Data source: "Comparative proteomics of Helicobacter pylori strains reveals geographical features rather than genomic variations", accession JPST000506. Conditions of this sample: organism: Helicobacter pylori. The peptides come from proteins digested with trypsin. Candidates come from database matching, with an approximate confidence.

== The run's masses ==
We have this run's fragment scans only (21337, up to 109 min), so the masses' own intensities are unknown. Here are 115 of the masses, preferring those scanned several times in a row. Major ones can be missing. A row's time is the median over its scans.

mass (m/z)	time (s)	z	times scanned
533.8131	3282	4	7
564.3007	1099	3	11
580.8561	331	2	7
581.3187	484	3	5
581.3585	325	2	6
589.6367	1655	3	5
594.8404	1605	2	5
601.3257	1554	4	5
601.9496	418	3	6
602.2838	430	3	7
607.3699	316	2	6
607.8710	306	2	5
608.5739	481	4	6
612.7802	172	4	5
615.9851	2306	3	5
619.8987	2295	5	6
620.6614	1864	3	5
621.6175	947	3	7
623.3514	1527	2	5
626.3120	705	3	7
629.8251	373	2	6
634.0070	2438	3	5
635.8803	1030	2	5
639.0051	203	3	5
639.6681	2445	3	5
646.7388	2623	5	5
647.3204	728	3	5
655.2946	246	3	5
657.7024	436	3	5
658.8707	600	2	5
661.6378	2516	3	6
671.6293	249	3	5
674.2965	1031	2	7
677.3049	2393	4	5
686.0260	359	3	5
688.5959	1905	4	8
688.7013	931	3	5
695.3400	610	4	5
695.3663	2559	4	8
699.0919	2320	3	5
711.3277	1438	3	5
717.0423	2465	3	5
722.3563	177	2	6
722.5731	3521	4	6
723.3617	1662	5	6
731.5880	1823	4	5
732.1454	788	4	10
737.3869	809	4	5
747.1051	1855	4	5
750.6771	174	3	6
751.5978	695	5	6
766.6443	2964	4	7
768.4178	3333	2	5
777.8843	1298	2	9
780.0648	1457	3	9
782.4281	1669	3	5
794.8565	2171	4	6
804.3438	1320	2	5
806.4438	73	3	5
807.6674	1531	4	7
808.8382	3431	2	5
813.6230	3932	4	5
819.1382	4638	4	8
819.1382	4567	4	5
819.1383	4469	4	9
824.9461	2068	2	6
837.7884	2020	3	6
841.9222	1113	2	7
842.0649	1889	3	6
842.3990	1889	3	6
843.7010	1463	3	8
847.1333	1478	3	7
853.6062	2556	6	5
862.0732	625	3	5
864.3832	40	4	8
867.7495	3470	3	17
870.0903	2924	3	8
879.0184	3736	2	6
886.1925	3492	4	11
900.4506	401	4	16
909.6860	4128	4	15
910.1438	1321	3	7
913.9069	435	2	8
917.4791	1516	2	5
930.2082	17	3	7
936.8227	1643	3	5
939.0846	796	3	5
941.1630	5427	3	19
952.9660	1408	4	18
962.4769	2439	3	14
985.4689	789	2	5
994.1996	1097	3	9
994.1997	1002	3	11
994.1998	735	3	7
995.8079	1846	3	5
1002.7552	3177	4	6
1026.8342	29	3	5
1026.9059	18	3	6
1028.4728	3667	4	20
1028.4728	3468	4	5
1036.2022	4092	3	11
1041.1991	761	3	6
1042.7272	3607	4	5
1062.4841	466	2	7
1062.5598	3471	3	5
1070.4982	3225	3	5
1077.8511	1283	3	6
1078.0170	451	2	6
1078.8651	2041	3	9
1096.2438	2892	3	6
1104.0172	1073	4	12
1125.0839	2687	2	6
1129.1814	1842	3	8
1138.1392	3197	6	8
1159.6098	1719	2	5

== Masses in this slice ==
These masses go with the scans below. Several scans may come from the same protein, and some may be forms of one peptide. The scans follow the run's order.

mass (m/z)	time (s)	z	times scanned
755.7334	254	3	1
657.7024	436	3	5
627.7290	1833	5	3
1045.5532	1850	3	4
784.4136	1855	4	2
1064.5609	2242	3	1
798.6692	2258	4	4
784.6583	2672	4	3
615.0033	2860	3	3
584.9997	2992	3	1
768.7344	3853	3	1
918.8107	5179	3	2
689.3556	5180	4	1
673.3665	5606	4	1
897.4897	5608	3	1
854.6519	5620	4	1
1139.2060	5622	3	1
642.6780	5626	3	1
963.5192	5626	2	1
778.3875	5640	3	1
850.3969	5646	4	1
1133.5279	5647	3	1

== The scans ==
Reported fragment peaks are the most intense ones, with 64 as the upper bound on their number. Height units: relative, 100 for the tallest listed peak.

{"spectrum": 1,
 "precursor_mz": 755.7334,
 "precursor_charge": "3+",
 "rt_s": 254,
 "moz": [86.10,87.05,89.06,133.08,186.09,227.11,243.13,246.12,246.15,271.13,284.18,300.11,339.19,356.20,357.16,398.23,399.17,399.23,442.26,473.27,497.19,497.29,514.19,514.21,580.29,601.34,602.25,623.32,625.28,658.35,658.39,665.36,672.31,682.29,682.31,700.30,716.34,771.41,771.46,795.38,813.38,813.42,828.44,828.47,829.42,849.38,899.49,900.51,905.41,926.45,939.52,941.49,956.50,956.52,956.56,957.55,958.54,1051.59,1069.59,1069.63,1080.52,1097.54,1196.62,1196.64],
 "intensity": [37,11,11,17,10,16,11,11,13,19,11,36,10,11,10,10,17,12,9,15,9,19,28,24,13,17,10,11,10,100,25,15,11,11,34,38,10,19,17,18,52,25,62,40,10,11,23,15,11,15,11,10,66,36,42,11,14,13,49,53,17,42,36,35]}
Peptide matches:
* PSDVDSVILGNVLGAGLGQNIAR [good]
Ion assignments:
86.10 L/I immonium
186.09 internal GAG
473.27 y4
514.21 b5
601.34 y5
682.31 b7-H2O
700.30 b7
771.46 y7
795.38 b8-H2O
828.47 y8
899.49 y9
956.52 y10
1080.52 b11-NH3
1097.54 b11
1196.62 b12

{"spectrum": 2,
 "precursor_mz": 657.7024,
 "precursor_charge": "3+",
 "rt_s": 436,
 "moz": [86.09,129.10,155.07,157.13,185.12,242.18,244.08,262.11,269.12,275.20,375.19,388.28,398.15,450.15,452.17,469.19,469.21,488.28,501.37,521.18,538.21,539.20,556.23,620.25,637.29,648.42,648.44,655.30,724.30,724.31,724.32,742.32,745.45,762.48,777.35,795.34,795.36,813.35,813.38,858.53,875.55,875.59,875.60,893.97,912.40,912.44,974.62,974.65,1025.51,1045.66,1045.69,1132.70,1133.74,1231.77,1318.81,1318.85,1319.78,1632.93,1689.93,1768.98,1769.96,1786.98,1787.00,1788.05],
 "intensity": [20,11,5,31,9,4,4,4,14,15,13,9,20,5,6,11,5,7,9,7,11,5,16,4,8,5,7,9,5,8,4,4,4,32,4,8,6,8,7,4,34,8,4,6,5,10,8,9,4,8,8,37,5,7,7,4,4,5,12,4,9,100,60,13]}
Peptide matches:
* AIPGNEASVSAVLNFLIKK [firm]
Ion assignments:
501.37 y4
648.44 y5
745.45 y6-NH3
762.48 y6
858.53 y7-NH3
875.59 y7
974.65 y8
1045.69 y9
1132.70 y10
1231.77 y11
1318.81 y12
1632.93 y15
1689.93 y16
1768.98 y17-H2O
1769.96 y17-NH3
1787.00 y17

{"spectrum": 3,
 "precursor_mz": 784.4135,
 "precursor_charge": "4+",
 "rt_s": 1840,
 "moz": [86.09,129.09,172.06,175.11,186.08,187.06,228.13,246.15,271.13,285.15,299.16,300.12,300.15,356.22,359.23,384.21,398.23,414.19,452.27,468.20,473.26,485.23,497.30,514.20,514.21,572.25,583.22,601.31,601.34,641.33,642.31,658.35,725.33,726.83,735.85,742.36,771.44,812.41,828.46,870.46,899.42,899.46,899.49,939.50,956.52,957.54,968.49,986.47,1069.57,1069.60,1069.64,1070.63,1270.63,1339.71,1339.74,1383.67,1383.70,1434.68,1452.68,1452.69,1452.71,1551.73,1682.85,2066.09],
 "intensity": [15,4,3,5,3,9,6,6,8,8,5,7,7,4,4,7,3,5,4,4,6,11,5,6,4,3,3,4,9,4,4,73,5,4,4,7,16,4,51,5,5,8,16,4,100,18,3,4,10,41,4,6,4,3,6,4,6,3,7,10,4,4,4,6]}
Relative to scan 1, this peptide measures about 869.45 Da heavier. Shared peaks include scan 1's y5, y8, y9 and y10. Shifted by that mass: scan 1's b5 to 1383.67 (b14 here), b12 to 2066.09 (b21 here).
Peptide matches:
* DALNASGLKPSDVDSVILGNVLGAGLGQNIAR [good]
Ion assignments:
86.09 L/I immonium
300.12 internal PSD
359.23 y3
468.20 b5-NH3
485.23 b5
514.21 internal PSDVD
572.25 b6
601.34 y5
641.33 y6-NH3
658.35 y6
725.33 b8-NH3
735.85 b15²⁺
742.36 b8
771.44 y7
828.46 y8
870.46 b9
899.49 y9
939.50 y10-NH3
956.52 y10
1069.60 y11
1339.74 y14
1383.67 b14
1452.69 b15-H2O
1551.73 b16-H2O
1682.85 b17
2066.09 b21

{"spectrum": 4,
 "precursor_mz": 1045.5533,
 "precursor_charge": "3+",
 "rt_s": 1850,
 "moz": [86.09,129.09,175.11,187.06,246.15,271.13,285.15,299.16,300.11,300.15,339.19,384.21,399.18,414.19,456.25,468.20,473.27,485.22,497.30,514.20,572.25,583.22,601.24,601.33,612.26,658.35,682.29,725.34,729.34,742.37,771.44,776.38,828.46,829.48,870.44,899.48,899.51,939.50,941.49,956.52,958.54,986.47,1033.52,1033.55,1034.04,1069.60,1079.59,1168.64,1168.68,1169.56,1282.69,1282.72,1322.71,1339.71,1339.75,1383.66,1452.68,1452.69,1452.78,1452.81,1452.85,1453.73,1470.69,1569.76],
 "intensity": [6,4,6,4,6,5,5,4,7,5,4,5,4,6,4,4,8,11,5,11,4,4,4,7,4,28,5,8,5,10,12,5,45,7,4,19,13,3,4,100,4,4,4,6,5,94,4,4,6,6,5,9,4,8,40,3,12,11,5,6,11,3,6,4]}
Same neutral mass as scan 3, in a different charge state and at about the same time. Recurring here: scan 3's y5, y6, y7, y8, y9, y10, y11 and y14.
Peptide matches:
* DALNASGLKPSDVDSVILGNVLGAGLGQNIAR [firm]
Ion assignments:
414.19 b4
456.25 y4-NH3
468.20 b5-NH3
473.27 y4
485.22 b5
572.25 b6
601.24 internal PSDVDS
601.33 y5
612.26 b7-NH3
658.35 y6
725.34 b8-NH3
742.37 b8
771.44 y7
776.38 b16-H2O²⁺
828.46 y8
870.44 b9
899.51 y9
939.50 y10-NH3
956.52 y10
1033.55 b21²⁺
1069.60 y11
1168.68 y12
1169.56 b12
1282.72 y13
1322.71 y14-NH3
1339.75 y14
1383.66 b14
1452.69 b15-H2O
1452.81 y15
1470.69 b15
1569.76 b16

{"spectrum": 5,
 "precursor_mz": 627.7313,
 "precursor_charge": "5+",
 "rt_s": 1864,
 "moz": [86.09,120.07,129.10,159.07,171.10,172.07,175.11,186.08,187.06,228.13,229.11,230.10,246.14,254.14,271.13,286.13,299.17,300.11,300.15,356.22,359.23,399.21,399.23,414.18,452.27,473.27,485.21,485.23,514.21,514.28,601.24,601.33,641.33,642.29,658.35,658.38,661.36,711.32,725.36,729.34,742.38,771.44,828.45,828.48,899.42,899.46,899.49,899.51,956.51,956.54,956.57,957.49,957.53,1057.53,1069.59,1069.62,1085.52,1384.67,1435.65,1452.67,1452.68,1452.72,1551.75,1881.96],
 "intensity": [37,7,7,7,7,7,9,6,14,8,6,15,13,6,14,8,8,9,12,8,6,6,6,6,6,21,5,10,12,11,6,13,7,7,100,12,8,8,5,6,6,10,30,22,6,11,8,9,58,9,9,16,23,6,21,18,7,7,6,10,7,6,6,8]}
The same neutral mass as scan 3, at another charge and at about the same time. The peaks in common include scan 3's b5, y5, y6, y7, y9, y10 and y11.
Peptide matches:
* DALNASGLKPSDVDSVILGNVLGAGLGQNIAR [good]
Ion assignments:
299.17 internal ALN
300.15 b3
473.27 y4
485.23 b5
514.21 internal PSDVD
601.24 internal PSDVDS
601.33 y5
641.33 y6-NH3
658.35 y6
725.36 b8-NH3
742.38 b8
771.44 y7
828.48 y8
899.51 y9
956.51 y10
1069.62 y11
1452.68 b15-H2O
1551.75 b16-H2O

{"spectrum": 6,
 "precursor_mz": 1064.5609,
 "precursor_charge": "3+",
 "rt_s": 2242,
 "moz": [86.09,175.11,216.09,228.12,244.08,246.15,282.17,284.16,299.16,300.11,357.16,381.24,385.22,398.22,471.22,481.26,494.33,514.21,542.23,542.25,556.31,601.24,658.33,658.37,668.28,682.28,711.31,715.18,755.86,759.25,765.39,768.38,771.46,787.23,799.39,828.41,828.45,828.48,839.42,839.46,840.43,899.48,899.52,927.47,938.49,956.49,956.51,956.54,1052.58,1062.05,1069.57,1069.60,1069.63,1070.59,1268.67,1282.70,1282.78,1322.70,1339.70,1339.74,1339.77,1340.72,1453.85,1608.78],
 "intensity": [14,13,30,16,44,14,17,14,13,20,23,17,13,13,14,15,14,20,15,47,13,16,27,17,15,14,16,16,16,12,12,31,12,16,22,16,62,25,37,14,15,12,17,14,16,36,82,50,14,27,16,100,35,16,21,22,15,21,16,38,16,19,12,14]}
Peptide matches:
* [+57.0215]-DALNASGLKPSDVDSVILGNVLGAGLGQNIAR [speculative]
* D[+57.0215]ALNASGLKPSDVDSVILGNVLGAGLGQNIAR [speculative]
Ion assignments for the first candidate:
86.09 L/I immonium
175.11 y1
471.22 b4
514.21 internal PSDVD
542.25 b5
601.24 internal PSDVDS
658.37 y6
755.86 b15-NH3²⁺
771.46 y7
799.39 b8
828.48 y8
899.48 a9
899.52 y9
927.47 b9
956.51 y10
1052.58 y11-NH3
1062.05 b21²⁺
1069.60 y11
1282.70 y13
1322.70 y14-NH3
1339.74 y14
1608.78 b16-H2O

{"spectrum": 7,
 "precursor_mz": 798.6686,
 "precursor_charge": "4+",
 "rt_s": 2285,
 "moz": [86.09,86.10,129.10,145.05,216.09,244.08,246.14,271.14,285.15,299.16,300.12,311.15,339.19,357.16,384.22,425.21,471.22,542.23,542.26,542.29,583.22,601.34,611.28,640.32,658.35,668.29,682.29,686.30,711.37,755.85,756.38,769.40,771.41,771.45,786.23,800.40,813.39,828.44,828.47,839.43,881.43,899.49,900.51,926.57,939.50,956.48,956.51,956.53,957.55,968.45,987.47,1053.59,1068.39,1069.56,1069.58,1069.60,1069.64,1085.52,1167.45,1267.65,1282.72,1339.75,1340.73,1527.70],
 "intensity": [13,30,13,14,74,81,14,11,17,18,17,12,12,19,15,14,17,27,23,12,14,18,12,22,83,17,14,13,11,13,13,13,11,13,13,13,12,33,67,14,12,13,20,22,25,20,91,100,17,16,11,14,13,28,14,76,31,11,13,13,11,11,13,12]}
Peptide matches:
* [+57.0215]-DALNASGLKPSDVDSVILGNVLGAGLGQNIAR [speculative]
Ion assignments:
271.14 internal GNV
384.22 internal LGNV
471.22 b4
542.26 b5
601.34 y5
611.28 b6-H2O
658.35 y6
668.29 b7-H2O
686.30 b7
755.85 b15-NH3²⁺
771.45 y7
828.47 y8
939.50 y10-NH3
956.53 y10
1069.60 y11
1282.72 y13
1339.75 y14
1527.70 b15

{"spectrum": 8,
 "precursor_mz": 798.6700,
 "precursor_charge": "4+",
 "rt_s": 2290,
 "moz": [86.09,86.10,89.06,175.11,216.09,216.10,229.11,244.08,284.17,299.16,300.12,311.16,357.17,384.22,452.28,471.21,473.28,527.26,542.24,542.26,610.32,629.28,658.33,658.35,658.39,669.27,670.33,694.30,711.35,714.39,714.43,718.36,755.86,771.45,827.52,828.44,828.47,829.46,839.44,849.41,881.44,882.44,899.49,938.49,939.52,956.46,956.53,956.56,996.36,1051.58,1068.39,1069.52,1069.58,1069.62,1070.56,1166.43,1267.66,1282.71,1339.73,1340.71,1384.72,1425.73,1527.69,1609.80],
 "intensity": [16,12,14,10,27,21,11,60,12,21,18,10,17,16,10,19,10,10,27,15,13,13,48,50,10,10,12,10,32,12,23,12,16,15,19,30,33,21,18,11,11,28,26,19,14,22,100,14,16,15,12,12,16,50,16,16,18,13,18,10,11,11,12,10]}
Peptide matches:
* [+57.0215]-DALNASGLKPSDVDSVILGNVLGAGLGQNIAR [speculative]
Ion assignments:
86.09 L/I immonium
216.10 a2
471.21 b4
473.28 y4
542.26 b5
629.28 b6
658.35 y6
669.27 b7-NH3
755.86 b15-NH3²⁺
771.45 y7
828.47 y8
899.49 y9
956.53 y10
1069.62 y11
1267.66 b26²⁺
1282.71 y13
1339.73 y14
1527.69 b15

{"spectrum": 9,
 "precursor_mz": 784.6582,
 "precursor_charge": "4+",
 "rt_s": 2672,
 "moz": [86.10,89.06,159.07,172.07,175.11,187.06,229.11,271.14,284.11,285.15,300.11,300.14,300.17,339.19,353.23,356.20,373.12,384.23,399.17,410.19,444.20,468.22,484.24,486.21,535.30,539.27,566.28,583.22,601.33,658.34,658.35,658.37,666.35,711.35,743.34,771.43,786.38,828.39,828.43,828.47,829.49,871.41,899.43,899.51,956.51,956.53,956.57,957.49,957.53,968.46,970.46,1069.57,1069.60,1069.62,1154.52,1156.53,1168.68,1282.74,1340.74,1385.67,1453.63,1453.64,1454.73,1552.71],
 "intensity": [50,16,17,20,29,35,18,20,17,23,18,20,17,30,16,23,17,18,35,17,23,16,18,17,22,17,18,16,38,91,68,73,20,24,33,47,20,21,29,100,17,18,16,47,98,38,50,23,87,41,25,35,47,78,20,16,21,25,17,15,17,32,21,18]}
Compared with scan 1, this peptide measures about 870.43 Da heavier. Shared peaks include that scan's y5, y8 and y10.
Peptide matches:
* DALNASGLEPSDVDSVILGNVLGAGLGQNIAR [good]
Ion assignments:
86.10 L/I immonium
271.14 internal GNV
601.33 y5
658.37 y6
771.43 y7
828.47 y8
871.41 b9
899.51 y9
956.53 y10
968.46 b10
1069.62 y11
1168.68 y12
1282.74 y13
1453.64 b15-H2O
1552.71 b16-H2O

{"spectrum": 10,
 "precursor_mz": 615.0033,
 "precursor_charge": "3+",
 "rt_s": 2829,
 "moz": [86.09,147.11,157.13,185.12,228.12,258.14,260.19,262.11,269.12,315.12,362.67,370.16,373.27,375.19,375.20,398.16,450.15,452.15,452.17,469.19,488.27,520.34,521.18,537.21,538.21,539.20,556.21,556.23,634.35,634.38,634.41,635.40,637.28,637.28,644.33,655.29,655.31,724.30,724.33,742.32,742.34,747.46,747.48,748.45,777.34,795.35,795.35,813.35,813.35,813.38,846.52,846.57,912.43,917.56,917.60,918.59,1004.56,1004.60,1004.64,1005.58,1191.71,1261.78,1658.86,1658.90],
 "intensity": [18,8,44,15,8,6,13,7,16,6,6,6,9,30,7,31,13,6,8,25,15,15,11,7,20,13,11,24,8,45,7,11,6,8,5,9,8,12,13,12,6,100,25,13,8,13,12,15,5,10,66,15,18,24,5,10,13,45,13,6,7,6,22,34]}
Relative to scan 2, the neutral mass is about 128.10 Da lighter. Moved by the same mass: that scan's y5 to 520.34 (y4 here), y7 to 747.48 (y6 here), y9 to 917.60 (y8 here), y10 to 1004.60 (y9 here), y17 to 1658.90 (y16 here).
Peptide matches:
* AIPGNEASVSAVLNFLIK [good]
Ion assignments:
520.34 y4
747.48 y6
917.60 y8
1004.60 y9
1261.78 y12
1658.90 y16

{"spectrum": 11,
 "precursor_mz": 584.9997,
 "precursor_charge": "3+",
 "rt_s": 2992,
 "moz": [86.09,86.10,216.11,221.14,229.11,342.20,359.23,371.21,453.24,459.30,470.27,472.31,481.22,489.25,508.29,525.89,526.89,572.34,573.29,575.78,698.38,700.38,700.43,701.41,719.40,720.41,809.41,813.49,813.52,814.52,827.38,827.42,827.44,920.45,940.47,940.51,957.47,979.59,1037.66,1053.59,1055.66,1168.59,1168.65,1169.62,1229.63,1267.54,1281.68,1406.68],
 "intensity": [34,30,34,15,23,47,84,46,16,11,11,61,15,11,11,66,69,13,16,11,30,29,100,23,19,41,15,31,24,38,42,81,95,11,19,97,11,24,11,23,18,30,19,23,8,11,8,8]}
Peptide matches:
* KGAVNIDEILDLLAIR [good]
Ion assignments:
359.23 y3
453.24 b5-NH3
470.27 b5
472.31 y4
698.38 b7
700.43 y6
809.41 b8-H2O
813.52 y7
827.42 b8
940.51 b9
1053.59 b10
1055.66 y9
1168.59 b11
1281.68 b12

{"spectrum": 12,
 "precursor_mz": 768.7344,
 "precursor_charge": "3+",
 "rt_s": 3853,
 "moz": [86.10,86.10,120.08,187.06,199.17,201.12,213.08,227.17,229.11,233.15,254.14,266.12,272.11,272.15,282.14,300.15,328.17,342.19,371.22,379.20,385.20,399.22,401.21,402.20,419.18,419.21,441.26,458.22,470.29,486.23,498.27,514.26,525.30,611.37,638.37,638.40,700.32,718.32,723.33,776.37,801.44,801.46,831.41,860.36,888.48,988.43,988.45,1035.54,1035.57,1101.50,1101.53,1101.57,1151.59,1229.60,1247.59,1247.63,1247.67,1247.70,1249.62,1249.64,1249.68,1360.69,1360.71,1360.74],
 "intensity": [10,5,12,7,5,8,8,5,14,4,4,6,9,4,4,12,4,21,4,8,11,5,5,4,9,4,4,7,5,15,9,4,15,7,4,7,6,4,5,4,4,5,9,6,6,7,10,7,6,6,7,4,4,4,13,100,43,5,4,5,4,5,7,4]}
Peptide matches:
* EGLFGVDILIPDFSYLHQIK [good]
Ion assignments:
86.10 L/I immonium
486.23 b5-H2O
638.40 y5
700.32 b7-H2O
723.33 internal PDFSYL
801.46 y6
831.41 b8
888.48 y7
1035.57 y8
1247.63 y10
1360.74 y11

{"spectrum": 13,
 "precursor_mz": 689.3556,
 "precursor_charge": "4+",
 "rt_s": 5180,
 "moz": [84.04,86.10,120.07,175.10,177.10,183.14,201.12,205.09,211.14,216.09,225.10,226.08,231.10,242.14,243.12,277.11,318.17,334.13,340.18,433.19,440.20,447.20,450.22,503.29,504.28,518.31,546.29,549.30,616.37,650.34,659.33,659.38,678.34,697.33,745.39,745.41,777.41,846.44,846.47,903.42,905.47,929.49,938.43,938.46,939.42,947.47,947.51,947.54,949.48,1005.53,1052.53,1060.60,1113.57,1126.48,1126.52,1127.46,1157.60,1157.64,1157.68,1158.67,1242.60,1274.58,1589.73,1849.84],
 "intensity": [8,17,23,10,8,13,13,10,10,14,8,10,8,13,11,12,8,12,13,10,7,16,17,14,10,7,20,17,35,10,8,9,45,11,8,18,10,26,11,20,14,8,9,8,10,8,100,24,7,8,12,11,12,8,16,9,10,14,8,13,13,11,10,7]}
Peptide matches:
* LGFEVLEDPLELQNPITTELNTLR [good]
Ion assignments:
86.10 L/I immonium
318.17 b3
503.29 y4
546.29 b5
616.37 y5
659.38 b6
745.41 y6
846.47 y7
903.42 b8
929.49 y8-H2O
947.51 y8
1060.60 y9
1113.57 b10
1157.64 y10
1242.60 b11

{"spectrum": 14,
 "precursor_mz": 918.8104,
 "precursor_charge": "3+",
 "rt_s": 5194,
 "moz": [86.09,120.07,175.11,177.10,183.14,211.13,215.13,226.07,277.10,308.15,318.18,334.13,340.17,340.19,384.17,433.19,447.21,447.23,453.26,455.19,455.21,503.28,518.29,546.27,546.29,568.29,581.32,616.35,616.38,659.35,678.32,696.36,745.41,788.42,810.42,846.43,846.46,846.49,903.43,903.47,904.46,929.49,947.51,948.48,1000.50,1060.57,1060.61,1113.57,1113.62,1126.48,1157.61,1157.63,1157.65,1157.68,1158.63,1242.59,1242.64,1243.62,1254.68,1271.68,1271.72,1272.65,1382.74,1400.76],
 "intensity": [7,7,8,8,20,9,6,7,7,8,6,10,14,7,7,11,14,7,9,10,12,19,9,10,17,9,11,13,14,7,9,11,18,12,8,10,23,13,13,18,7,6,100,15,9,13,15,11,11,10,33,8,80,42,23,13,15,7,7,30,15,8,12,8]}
The same neutral mass as scan 13, at another charge and at about the same time. Shared peaks include scan 13's b10, y4, y5, y6, y7, y8, y9 and y10.
Peptide matches:
* LGFEVLEDPLELQNPITTELNTLR [firm]
Ion assignments:
86.09 L/I immonium
318.18 b3
340.19 internal PLE
447.23 b4
455.21 internal LEDP
503.28 y4
546.29 b5
581.32 internal PLELQ
616.38 y5
745.41 y6
788.42 b7
846.46 y7
903.43 b8
929.49 y8-H2O
947.51 y8
1000.50 b9
1060.61 y9
1113.57 b10
1157.65 y10
1242.64 b11
1254.68 y11-NH3
1271.68 y11
1382.74 y12-NH3

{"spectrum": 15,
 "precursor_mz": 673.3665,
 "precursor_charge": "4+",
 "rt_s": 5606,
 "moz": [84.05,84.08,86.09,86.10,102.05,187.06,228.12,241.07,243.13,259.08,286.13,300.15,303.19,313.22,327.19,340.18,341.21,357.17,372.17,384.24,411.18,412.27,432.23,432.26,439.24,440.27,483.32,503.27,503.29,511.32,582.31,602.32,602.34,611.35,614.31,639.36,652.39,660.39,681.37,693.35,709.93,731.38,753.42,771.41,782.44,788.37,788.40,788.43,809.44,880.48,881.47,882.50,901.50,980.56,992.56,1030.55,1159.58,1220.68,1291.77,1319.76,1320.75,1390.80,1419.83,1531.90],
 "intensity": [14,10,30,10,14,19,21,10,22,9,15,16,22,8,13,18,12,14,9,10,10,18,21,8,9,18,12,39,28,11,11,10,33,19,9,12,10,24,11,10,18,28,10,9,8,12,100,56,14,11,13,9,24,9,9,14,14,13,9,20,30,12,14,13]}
Peptide matches:
* VGLGLAQNKPLEVVLEELGEVAEGVK [good]
Ion assignments:
102.05 E immonium
372.17 internal LEE
432.26 b9-H2O²⁺
503.29 y5
511.32 b6
602.34 y6
660.39 b13²⁺
709.93 b14²⁺
731.38 y7
753.42 b8
788.43 y8
901.50 y9
980.56 b19²⁺
1030.55 y10
1159.58 y11
1220.68 b12
1291.77 a13
1319.76 b13
1320.75 b13 M+1
1531.90 b15

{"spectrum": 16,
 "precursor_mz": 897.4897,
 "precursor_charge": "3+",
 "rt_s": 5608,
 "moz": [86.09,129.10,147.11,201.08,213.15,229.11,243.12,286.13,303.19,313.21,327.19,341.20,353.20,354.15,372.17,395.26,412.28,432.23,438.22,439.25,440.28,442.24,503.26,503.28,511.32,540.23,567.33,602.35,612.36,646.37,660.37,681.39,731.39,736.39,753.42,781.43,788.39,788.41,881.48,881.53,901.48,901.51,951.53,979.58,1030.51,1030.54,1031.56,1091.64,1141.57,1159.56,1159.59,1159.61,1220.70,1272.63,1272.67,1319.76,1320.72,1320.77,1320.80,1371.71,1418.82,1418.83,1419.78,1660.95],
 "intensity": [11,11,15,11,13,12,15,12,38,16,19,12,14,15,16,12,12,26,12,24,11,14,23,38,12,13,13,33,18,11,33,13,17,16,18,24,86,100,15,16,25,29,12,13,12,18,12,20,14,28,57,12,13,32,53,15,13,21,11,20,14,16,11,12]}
Same neutral mass as scan 15, in a different charge state and at about the same time. The peaks in common include scan 15's b13, y5, y6, y7, y8, y9, y10 and y11.
Peptide matches:
* VGLGLAQNKPLEVVLEELGEVAEGVK [firm]
Ion assignments:
442.24 internal AQNK
503.28 y5
511.32 b6
602.35 y6
731.39 y7
736.39 b8-NH3
753.42 b8
788.41 y8
881.53 b9
901.51 y9
1030.54 y10
1091.64 b11
1141.57 y11-H2O
1159.59 y11
1220.70 b12
1272.67 y12
1319.76 b13
1320.77 b13 M+1
1371.71 y13
1418.83 b14
1660.95 b16

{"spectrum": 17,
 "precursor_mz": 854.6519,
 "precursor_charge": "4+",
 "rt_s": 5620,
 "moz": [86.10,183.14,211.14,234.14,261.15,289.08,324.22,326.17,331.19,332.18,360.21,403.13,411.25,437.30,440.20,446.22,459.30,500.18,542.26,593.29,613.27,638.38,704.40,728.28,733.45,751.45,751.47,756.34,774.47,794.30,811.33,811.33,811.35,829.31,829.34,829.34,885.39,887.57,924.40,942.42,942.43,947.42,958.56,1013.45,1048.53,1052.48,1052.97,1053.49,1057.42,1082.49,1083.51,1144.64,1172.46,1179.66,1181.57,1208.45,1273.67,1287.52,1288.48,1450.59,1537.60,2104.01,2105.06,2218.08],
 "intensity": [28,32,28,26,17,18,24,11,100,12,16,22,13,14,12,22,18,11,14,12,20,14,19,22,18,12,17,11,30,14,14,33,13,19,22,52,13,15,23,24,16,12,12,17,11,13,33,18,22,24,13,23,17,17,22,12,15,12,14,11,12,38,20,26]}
Peptide matches:
* C[+57.0215]QNPIDTLASVLPLISGVHLDDGDEYFDPSK [good]
Ion assignments:
86.10 L/I immonium
326.17 internal PID
403.13 b3
411.25 internal PLIS
446.22 y4
593.29 y5
613.27 b5
756.34 y6
811.33 b7-H2O
829.34 b7
885.39 y7
942.43 b8
947.42 y17²⁺
1052.48 y19²⁺
1057.42 y9
1082.49 b10-H2O
1172.46 y10
1181.57 b11-H2O

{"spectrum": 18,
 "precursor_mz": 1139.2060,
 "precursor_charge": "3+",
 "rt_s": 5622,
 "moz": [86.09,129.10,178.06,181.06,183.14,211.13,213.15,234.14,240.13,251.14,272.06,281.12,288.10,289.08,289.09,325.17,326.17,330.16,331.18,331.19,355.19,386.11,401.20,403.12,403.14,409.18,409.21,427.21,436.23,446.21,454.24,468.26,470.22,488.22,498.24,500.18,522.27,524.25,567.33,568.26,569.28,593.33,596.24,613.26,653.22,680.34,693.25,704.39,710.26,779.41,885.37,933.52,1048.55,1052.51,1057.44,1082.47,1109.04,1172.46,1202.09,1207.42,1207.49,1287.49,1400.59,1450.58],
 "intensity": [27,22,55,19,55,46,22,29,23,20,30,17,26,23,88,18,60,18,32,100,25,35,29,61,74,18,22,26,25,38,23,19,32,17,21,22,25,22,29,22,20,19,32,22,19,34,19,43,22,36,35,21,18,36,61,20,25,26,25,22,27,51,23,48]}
Same neutral mass as scan 17, in a different charge state and at about the same time. Shared peaks include scan 17's b3, y9, y10 and y19²⁺.
Peptide matches:
* C[+57.0215]QNPIDTLASVLPLISGVHLDDGDEYFDPSK [good]
Ion assignments:
86.09 L/I immonium
386.11 b3-NH3
403.14 b3
596.24 b5-NH3
1052.51 y19²⁺
1057.44 y9
1109.04 y20²⁺
1172.46 y10
1202.09 y22²⁺
1287.49 y11
1400.59 y12

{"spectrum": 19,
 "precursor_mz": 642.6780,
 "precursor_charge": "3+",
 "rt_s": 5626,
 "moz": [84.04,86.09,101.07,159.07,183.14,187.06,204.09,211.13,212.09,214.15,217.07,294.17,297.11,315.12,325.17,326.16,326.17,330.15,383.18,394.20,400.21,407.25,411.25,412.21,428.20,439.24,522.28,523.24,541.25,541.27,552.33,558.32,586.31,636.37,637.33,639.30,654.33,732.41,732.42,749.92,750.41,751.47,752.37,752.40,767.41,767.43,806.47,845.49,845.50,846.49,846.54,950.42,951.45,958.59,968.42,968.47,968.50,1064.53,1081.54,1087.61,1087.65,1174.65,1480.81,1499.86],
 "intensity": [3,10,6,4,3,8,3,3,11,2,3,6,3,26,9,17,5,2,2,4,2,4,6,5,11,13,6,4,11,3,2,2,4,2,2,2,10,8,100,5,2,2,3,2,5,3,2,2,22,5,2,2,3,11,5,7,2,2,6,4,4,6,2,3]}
Peptide matches:
* DAQIPNLSEILPLDIFK [firm]
Ion assignments:
86.09 L/I immonium
294.17 y2
407.25 y3
428.20 b4
522.28 y4
639.30 b6
654.33 internal PNLSEI
732.42 y6
749.92 y13²⁺
752.40 b7
806.47 y14²⁺
845.50 y7
951.45 b9-NH3
958.59 y8
968.47 b9
1064.53 b10-NH3
1081.54 b10
1087.65 y9
1174.65 y10
1480.81 y13-H2O

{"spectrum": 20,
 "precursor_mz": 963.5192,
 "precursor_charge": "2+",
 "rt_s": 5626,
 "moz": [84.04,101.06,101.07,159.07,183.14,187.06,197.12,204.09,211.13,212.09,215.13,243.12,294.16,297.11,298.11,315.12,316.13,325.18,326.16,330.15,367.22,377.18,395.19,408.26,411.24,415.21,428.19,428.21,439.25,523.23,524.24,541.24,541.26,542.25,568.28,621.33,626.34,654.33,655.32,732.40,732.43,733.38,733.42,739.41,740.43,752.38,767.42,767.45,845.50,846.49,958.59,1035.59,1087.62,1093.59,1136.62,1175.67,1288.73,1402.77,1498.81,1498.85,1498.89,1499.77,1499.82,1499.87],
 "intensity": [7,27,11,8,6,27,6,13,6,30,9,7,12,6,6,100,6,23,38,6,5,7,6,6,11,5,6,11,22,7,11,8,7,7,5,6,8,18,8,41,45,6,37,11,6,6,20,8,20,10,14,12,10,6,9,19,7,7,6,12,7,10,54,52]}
Same neutral mass as scan 19, in a different charge state and at about the same time. The peaks in common include scan 19's b4, y6, y7, y8 and y9.
Peptide matches:
* DAQIPNLSEILPLDIFK [good]
Ion assignments:
84.04 E-H2O immonium
428.21 b4
732.43 y6
752.38 b7
845.50 y7
958.59 y8
1087.62 y9
1498.85 y13

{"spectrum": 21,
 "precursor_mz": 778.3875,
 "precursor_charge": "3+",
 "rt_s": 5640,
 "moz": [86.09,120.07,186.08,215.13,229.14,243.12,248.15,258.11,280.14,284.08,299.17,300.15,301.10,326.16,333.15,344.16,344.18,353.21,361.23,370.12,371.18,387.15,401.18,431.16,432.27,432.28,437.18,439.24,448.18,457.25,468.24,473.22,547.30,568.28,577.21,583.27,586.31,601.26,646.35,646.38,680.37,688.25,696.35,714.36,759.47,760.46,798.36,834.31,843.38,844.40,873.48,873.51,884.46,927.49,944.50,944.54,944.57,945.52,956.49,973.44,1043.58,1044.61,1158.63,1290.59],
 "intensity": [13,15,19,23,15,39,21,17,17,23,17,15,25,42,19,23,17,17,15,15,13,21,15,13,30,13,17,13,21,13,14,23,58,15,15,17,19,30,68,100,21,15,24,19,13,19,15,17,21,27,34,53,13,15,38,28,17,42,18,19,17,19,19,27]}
Peptide matches:
* IETIEQEFGQDVANLVDALTK [firm]
Ion assignments:
299.17 internal ANL
344.18 b3
432.28 y4
547.30 y5
586.31 b5
646.38 y6
696.35 b6-H2O
714.36 b6
759.47 y7
873.51 y8
944.54 y9
973.44 b8-NH3
1158.63 y11
1290.59 b11

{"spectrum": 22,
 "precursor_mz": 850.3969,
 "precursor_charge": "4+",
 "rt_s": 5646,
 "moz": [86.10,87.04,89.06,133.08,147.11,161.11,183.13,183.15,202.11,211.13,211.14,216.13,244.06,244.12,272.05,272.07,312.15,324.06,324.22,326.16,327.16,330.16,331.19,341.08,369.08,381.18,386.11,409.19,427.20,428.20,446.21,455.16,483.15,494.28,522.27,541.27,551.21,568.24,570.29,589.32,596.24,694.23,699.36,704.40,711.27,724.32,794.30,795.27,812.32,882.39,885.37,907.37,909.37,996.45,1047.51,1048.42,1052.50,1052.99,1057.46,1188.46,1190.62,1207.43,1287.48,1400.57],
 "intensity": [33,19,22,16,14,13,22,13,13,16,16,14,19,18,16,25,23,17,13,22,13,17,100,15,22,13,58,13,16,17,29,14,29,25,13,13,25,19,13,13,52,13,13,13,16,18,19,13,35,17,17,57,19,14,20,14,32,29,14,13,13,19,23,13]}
Peptide matches:
* C[+57.0215]Q[-17.0265]NPIDTLASVLPLISGVHLDDGDEYFDPSK [speculative]
* C[+57.0215]QN[-17.0265]PIDTLASVLPLISGVHLDDGDEYFDPSK [speculative]
Ion assignments for the first candidate:
86.10 L/I immonium
147.11 y1
216.13 y2-H2O
272.07 b2
331.19 y3
369.08 b3-NH3
381.18 internal SGVH
386.11 b3
428.20 y4-H2O
483.15 b4
568.24 a5
596.24 b5
694.23 b6-NH3
711.27 b6
794.30 b7-H2O
795.27 b7-NH3
812.32 b7
885.37 y7
907.37 b8-H2O
996.45 b9
1052.50 y19²⁺
1057.46 y9
1287.48 y11
1400.57 y12

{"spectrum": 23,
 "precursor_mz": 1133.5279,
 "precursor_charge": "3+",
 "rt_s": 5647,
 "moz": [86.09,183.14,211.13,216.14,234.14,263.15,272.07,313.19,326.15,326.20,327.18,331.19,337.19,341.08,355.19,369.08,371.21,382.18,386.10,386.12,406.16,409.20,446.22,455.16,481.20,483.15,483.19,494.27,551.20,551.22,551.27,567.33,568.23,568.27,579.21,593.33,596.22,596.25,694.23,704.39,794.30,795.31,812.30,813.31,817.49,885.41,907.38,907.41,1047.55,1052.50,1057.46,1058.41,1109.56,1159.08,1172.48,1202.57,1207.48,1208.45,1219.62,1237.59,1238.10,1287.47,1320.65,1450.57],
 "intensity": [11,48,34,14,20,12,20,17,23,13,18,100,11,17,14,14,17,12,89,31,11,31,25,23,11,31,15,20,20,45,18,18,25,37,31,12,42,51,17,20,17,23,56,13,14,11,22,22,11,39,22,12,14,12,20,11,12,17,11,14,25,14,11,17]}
Peptide matches:
* C[+57.0215]Q[-17.0265]NPIDTLASVLPLISGVHLDDGDEYFDPSK [speculative]
* C[+57.0215]QN[-17.0265]PIDTLASVLPLISGVHLDDGDEYFDPSK [speculative]
Ion assignments for the first candidate:
272.07 b2
313.19 y3-H2O
386.12 b3
446.22 y4
596.25 b5
794.30 b7-H2O
795.31 b7-NH3
885.41 y7
907.41 b8-H2O
1047.55 b20-H2O²⁺
1052.50 y19²⁺
1057.46 y9
1172.48 y10
1237.59 y23²⁺
1238.10 y23²⁺ M+1

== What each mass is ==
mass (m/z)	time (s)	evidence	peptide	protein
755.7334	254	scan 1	PSDVDSVILGNVLGAGLGQNIAR	Acetyl-CoA C-acetyltransferase (A0AAW9KUR1)
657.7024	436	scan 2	AIPGNEASVSAVLNFLIKK	rnj
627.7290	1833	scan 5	DALNASGLKPSDVDSVILGNVLGAGLGQNIAR	a variant or close relative of Acetyl-CoA C-acetyltransferase (A0AAW9KUR1)
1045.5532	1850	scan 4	DALNASGLKPSDVDSVILGNVLGAGLGQNIAR	a variant or close relative of Acetyl-CoA C-acetyltransferase (A0AAW9KUR1)
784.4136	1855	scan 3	DALNASGLKPSDVDSVILGNVLGAGLGQNIAR	a variant or close relative of Acetyl-CoA C-acetyltransferase (A0AAW9KUR1)
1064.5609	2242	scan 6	[+57.0215]-DALNASGLKPSDVDSVILGNVLGAGLGQNIAR (only a guess)	a variant or close relative of Acetyl-CoA C-acetyltransferase (A0AAW9KUR1), if the peptide is right
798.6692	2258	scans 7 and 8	[+57.0215]-DALNASGLKPSDVDSVILGNVLGAGLGQNIAR (only a guess)	a variant or close relative of Acetyl-CoA C-acetyltransferase (A0AAW9KUR1), if the peptide is right
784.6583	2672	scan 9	DALNASGLEPSDVDSVILGNVLGAGLGQNIAR	a variant or close relative of Acetyl-CoA C-acetyltransferase (A0AAW9KUR1)
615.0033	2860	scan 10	AIPGNEASVSAVLNFLIK	rnj
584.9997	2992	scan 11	KGAVNIDEILDLLAIR	Penta-phosphate guanosine-3'-pyrophosphohydrolase (A0ABD6QYV1)
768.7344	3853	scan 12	EGLFGVDILIPDFSYLHQIK	rnj
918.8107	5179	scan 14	LGFEVLEDPLELQNPITTELNTLR	pheT
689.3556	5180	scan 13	LGFEVLEDPLELQNPITTELNTLR	pheT
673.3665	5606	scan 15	VGLGLAQNKPLEVVLEELGEVAEGVK	gpsA
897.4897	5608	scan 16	VGLGLAQNKPLEVVLEELGEVAEGVK	gpsA
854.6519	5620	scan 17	C[+57.0215]QNPIDTLASVLPLISGVHLDDGDEYFDPSK	a variant or close relative of dapE
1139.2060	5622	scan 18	C[+57.0215]QNPIDTLASVLPLISGVHLDDGDEYFDPSK	a variant or close relative of dapE
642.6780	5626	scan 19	DAQIPNLSEILPLDIFK	pheT
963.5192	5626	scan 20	DAQIPNLSEILPLDIFK	pheT
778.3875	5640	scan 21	IETIEQEFGQDVANLVDALTK	Penta-phosphate guanosine-3'-pyrophosphohydrolase (A0ABD6QYV1)
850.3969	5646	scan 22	C[+57.0215]Q[-17.0265]NPIDTLASVLPLISGVHLDDGDEYFDPSK (only a guess)	a variant or close relative of dapE, if the peptide is right
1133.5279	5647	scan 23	C[+57.0215]Q[-17.0265]NPIDTLASVLPLISGVHLDDGDEYFDPSK (only a guess)	a variant or close relative of dapE, if the peptide is right

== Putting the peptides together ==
- Scans 1, 3, 4, 5 and 9: 3 peptides of Acetyl-CoA C-acetyltransferase (RGC63_03785, A0AAW9KUR1) or of its close relatives. Scans 6, 7 and 8 may belong here too.
- Scans 2, 10 and 12: 3 peptides of Ribonuclease J (rnj, P56185). These scans cover residues 177-196 and 467-485 of its 689 residues.
- Scans 11 and 21: 2 peptides of Penta-phosphate guanosine-3'-pyrophosphohydrolase (B0X56_00985, A0ABD6QYV1). These scans cover residues 101-121 and 280-295 of its 776 residues.
- Scans 13, 14, 19 and 20: 2 peptides of Phenylalanine--tRNA ligase beta subunit (pheT, P56145). These scans cover residues 505-528 and 701-717 of its 764 residues.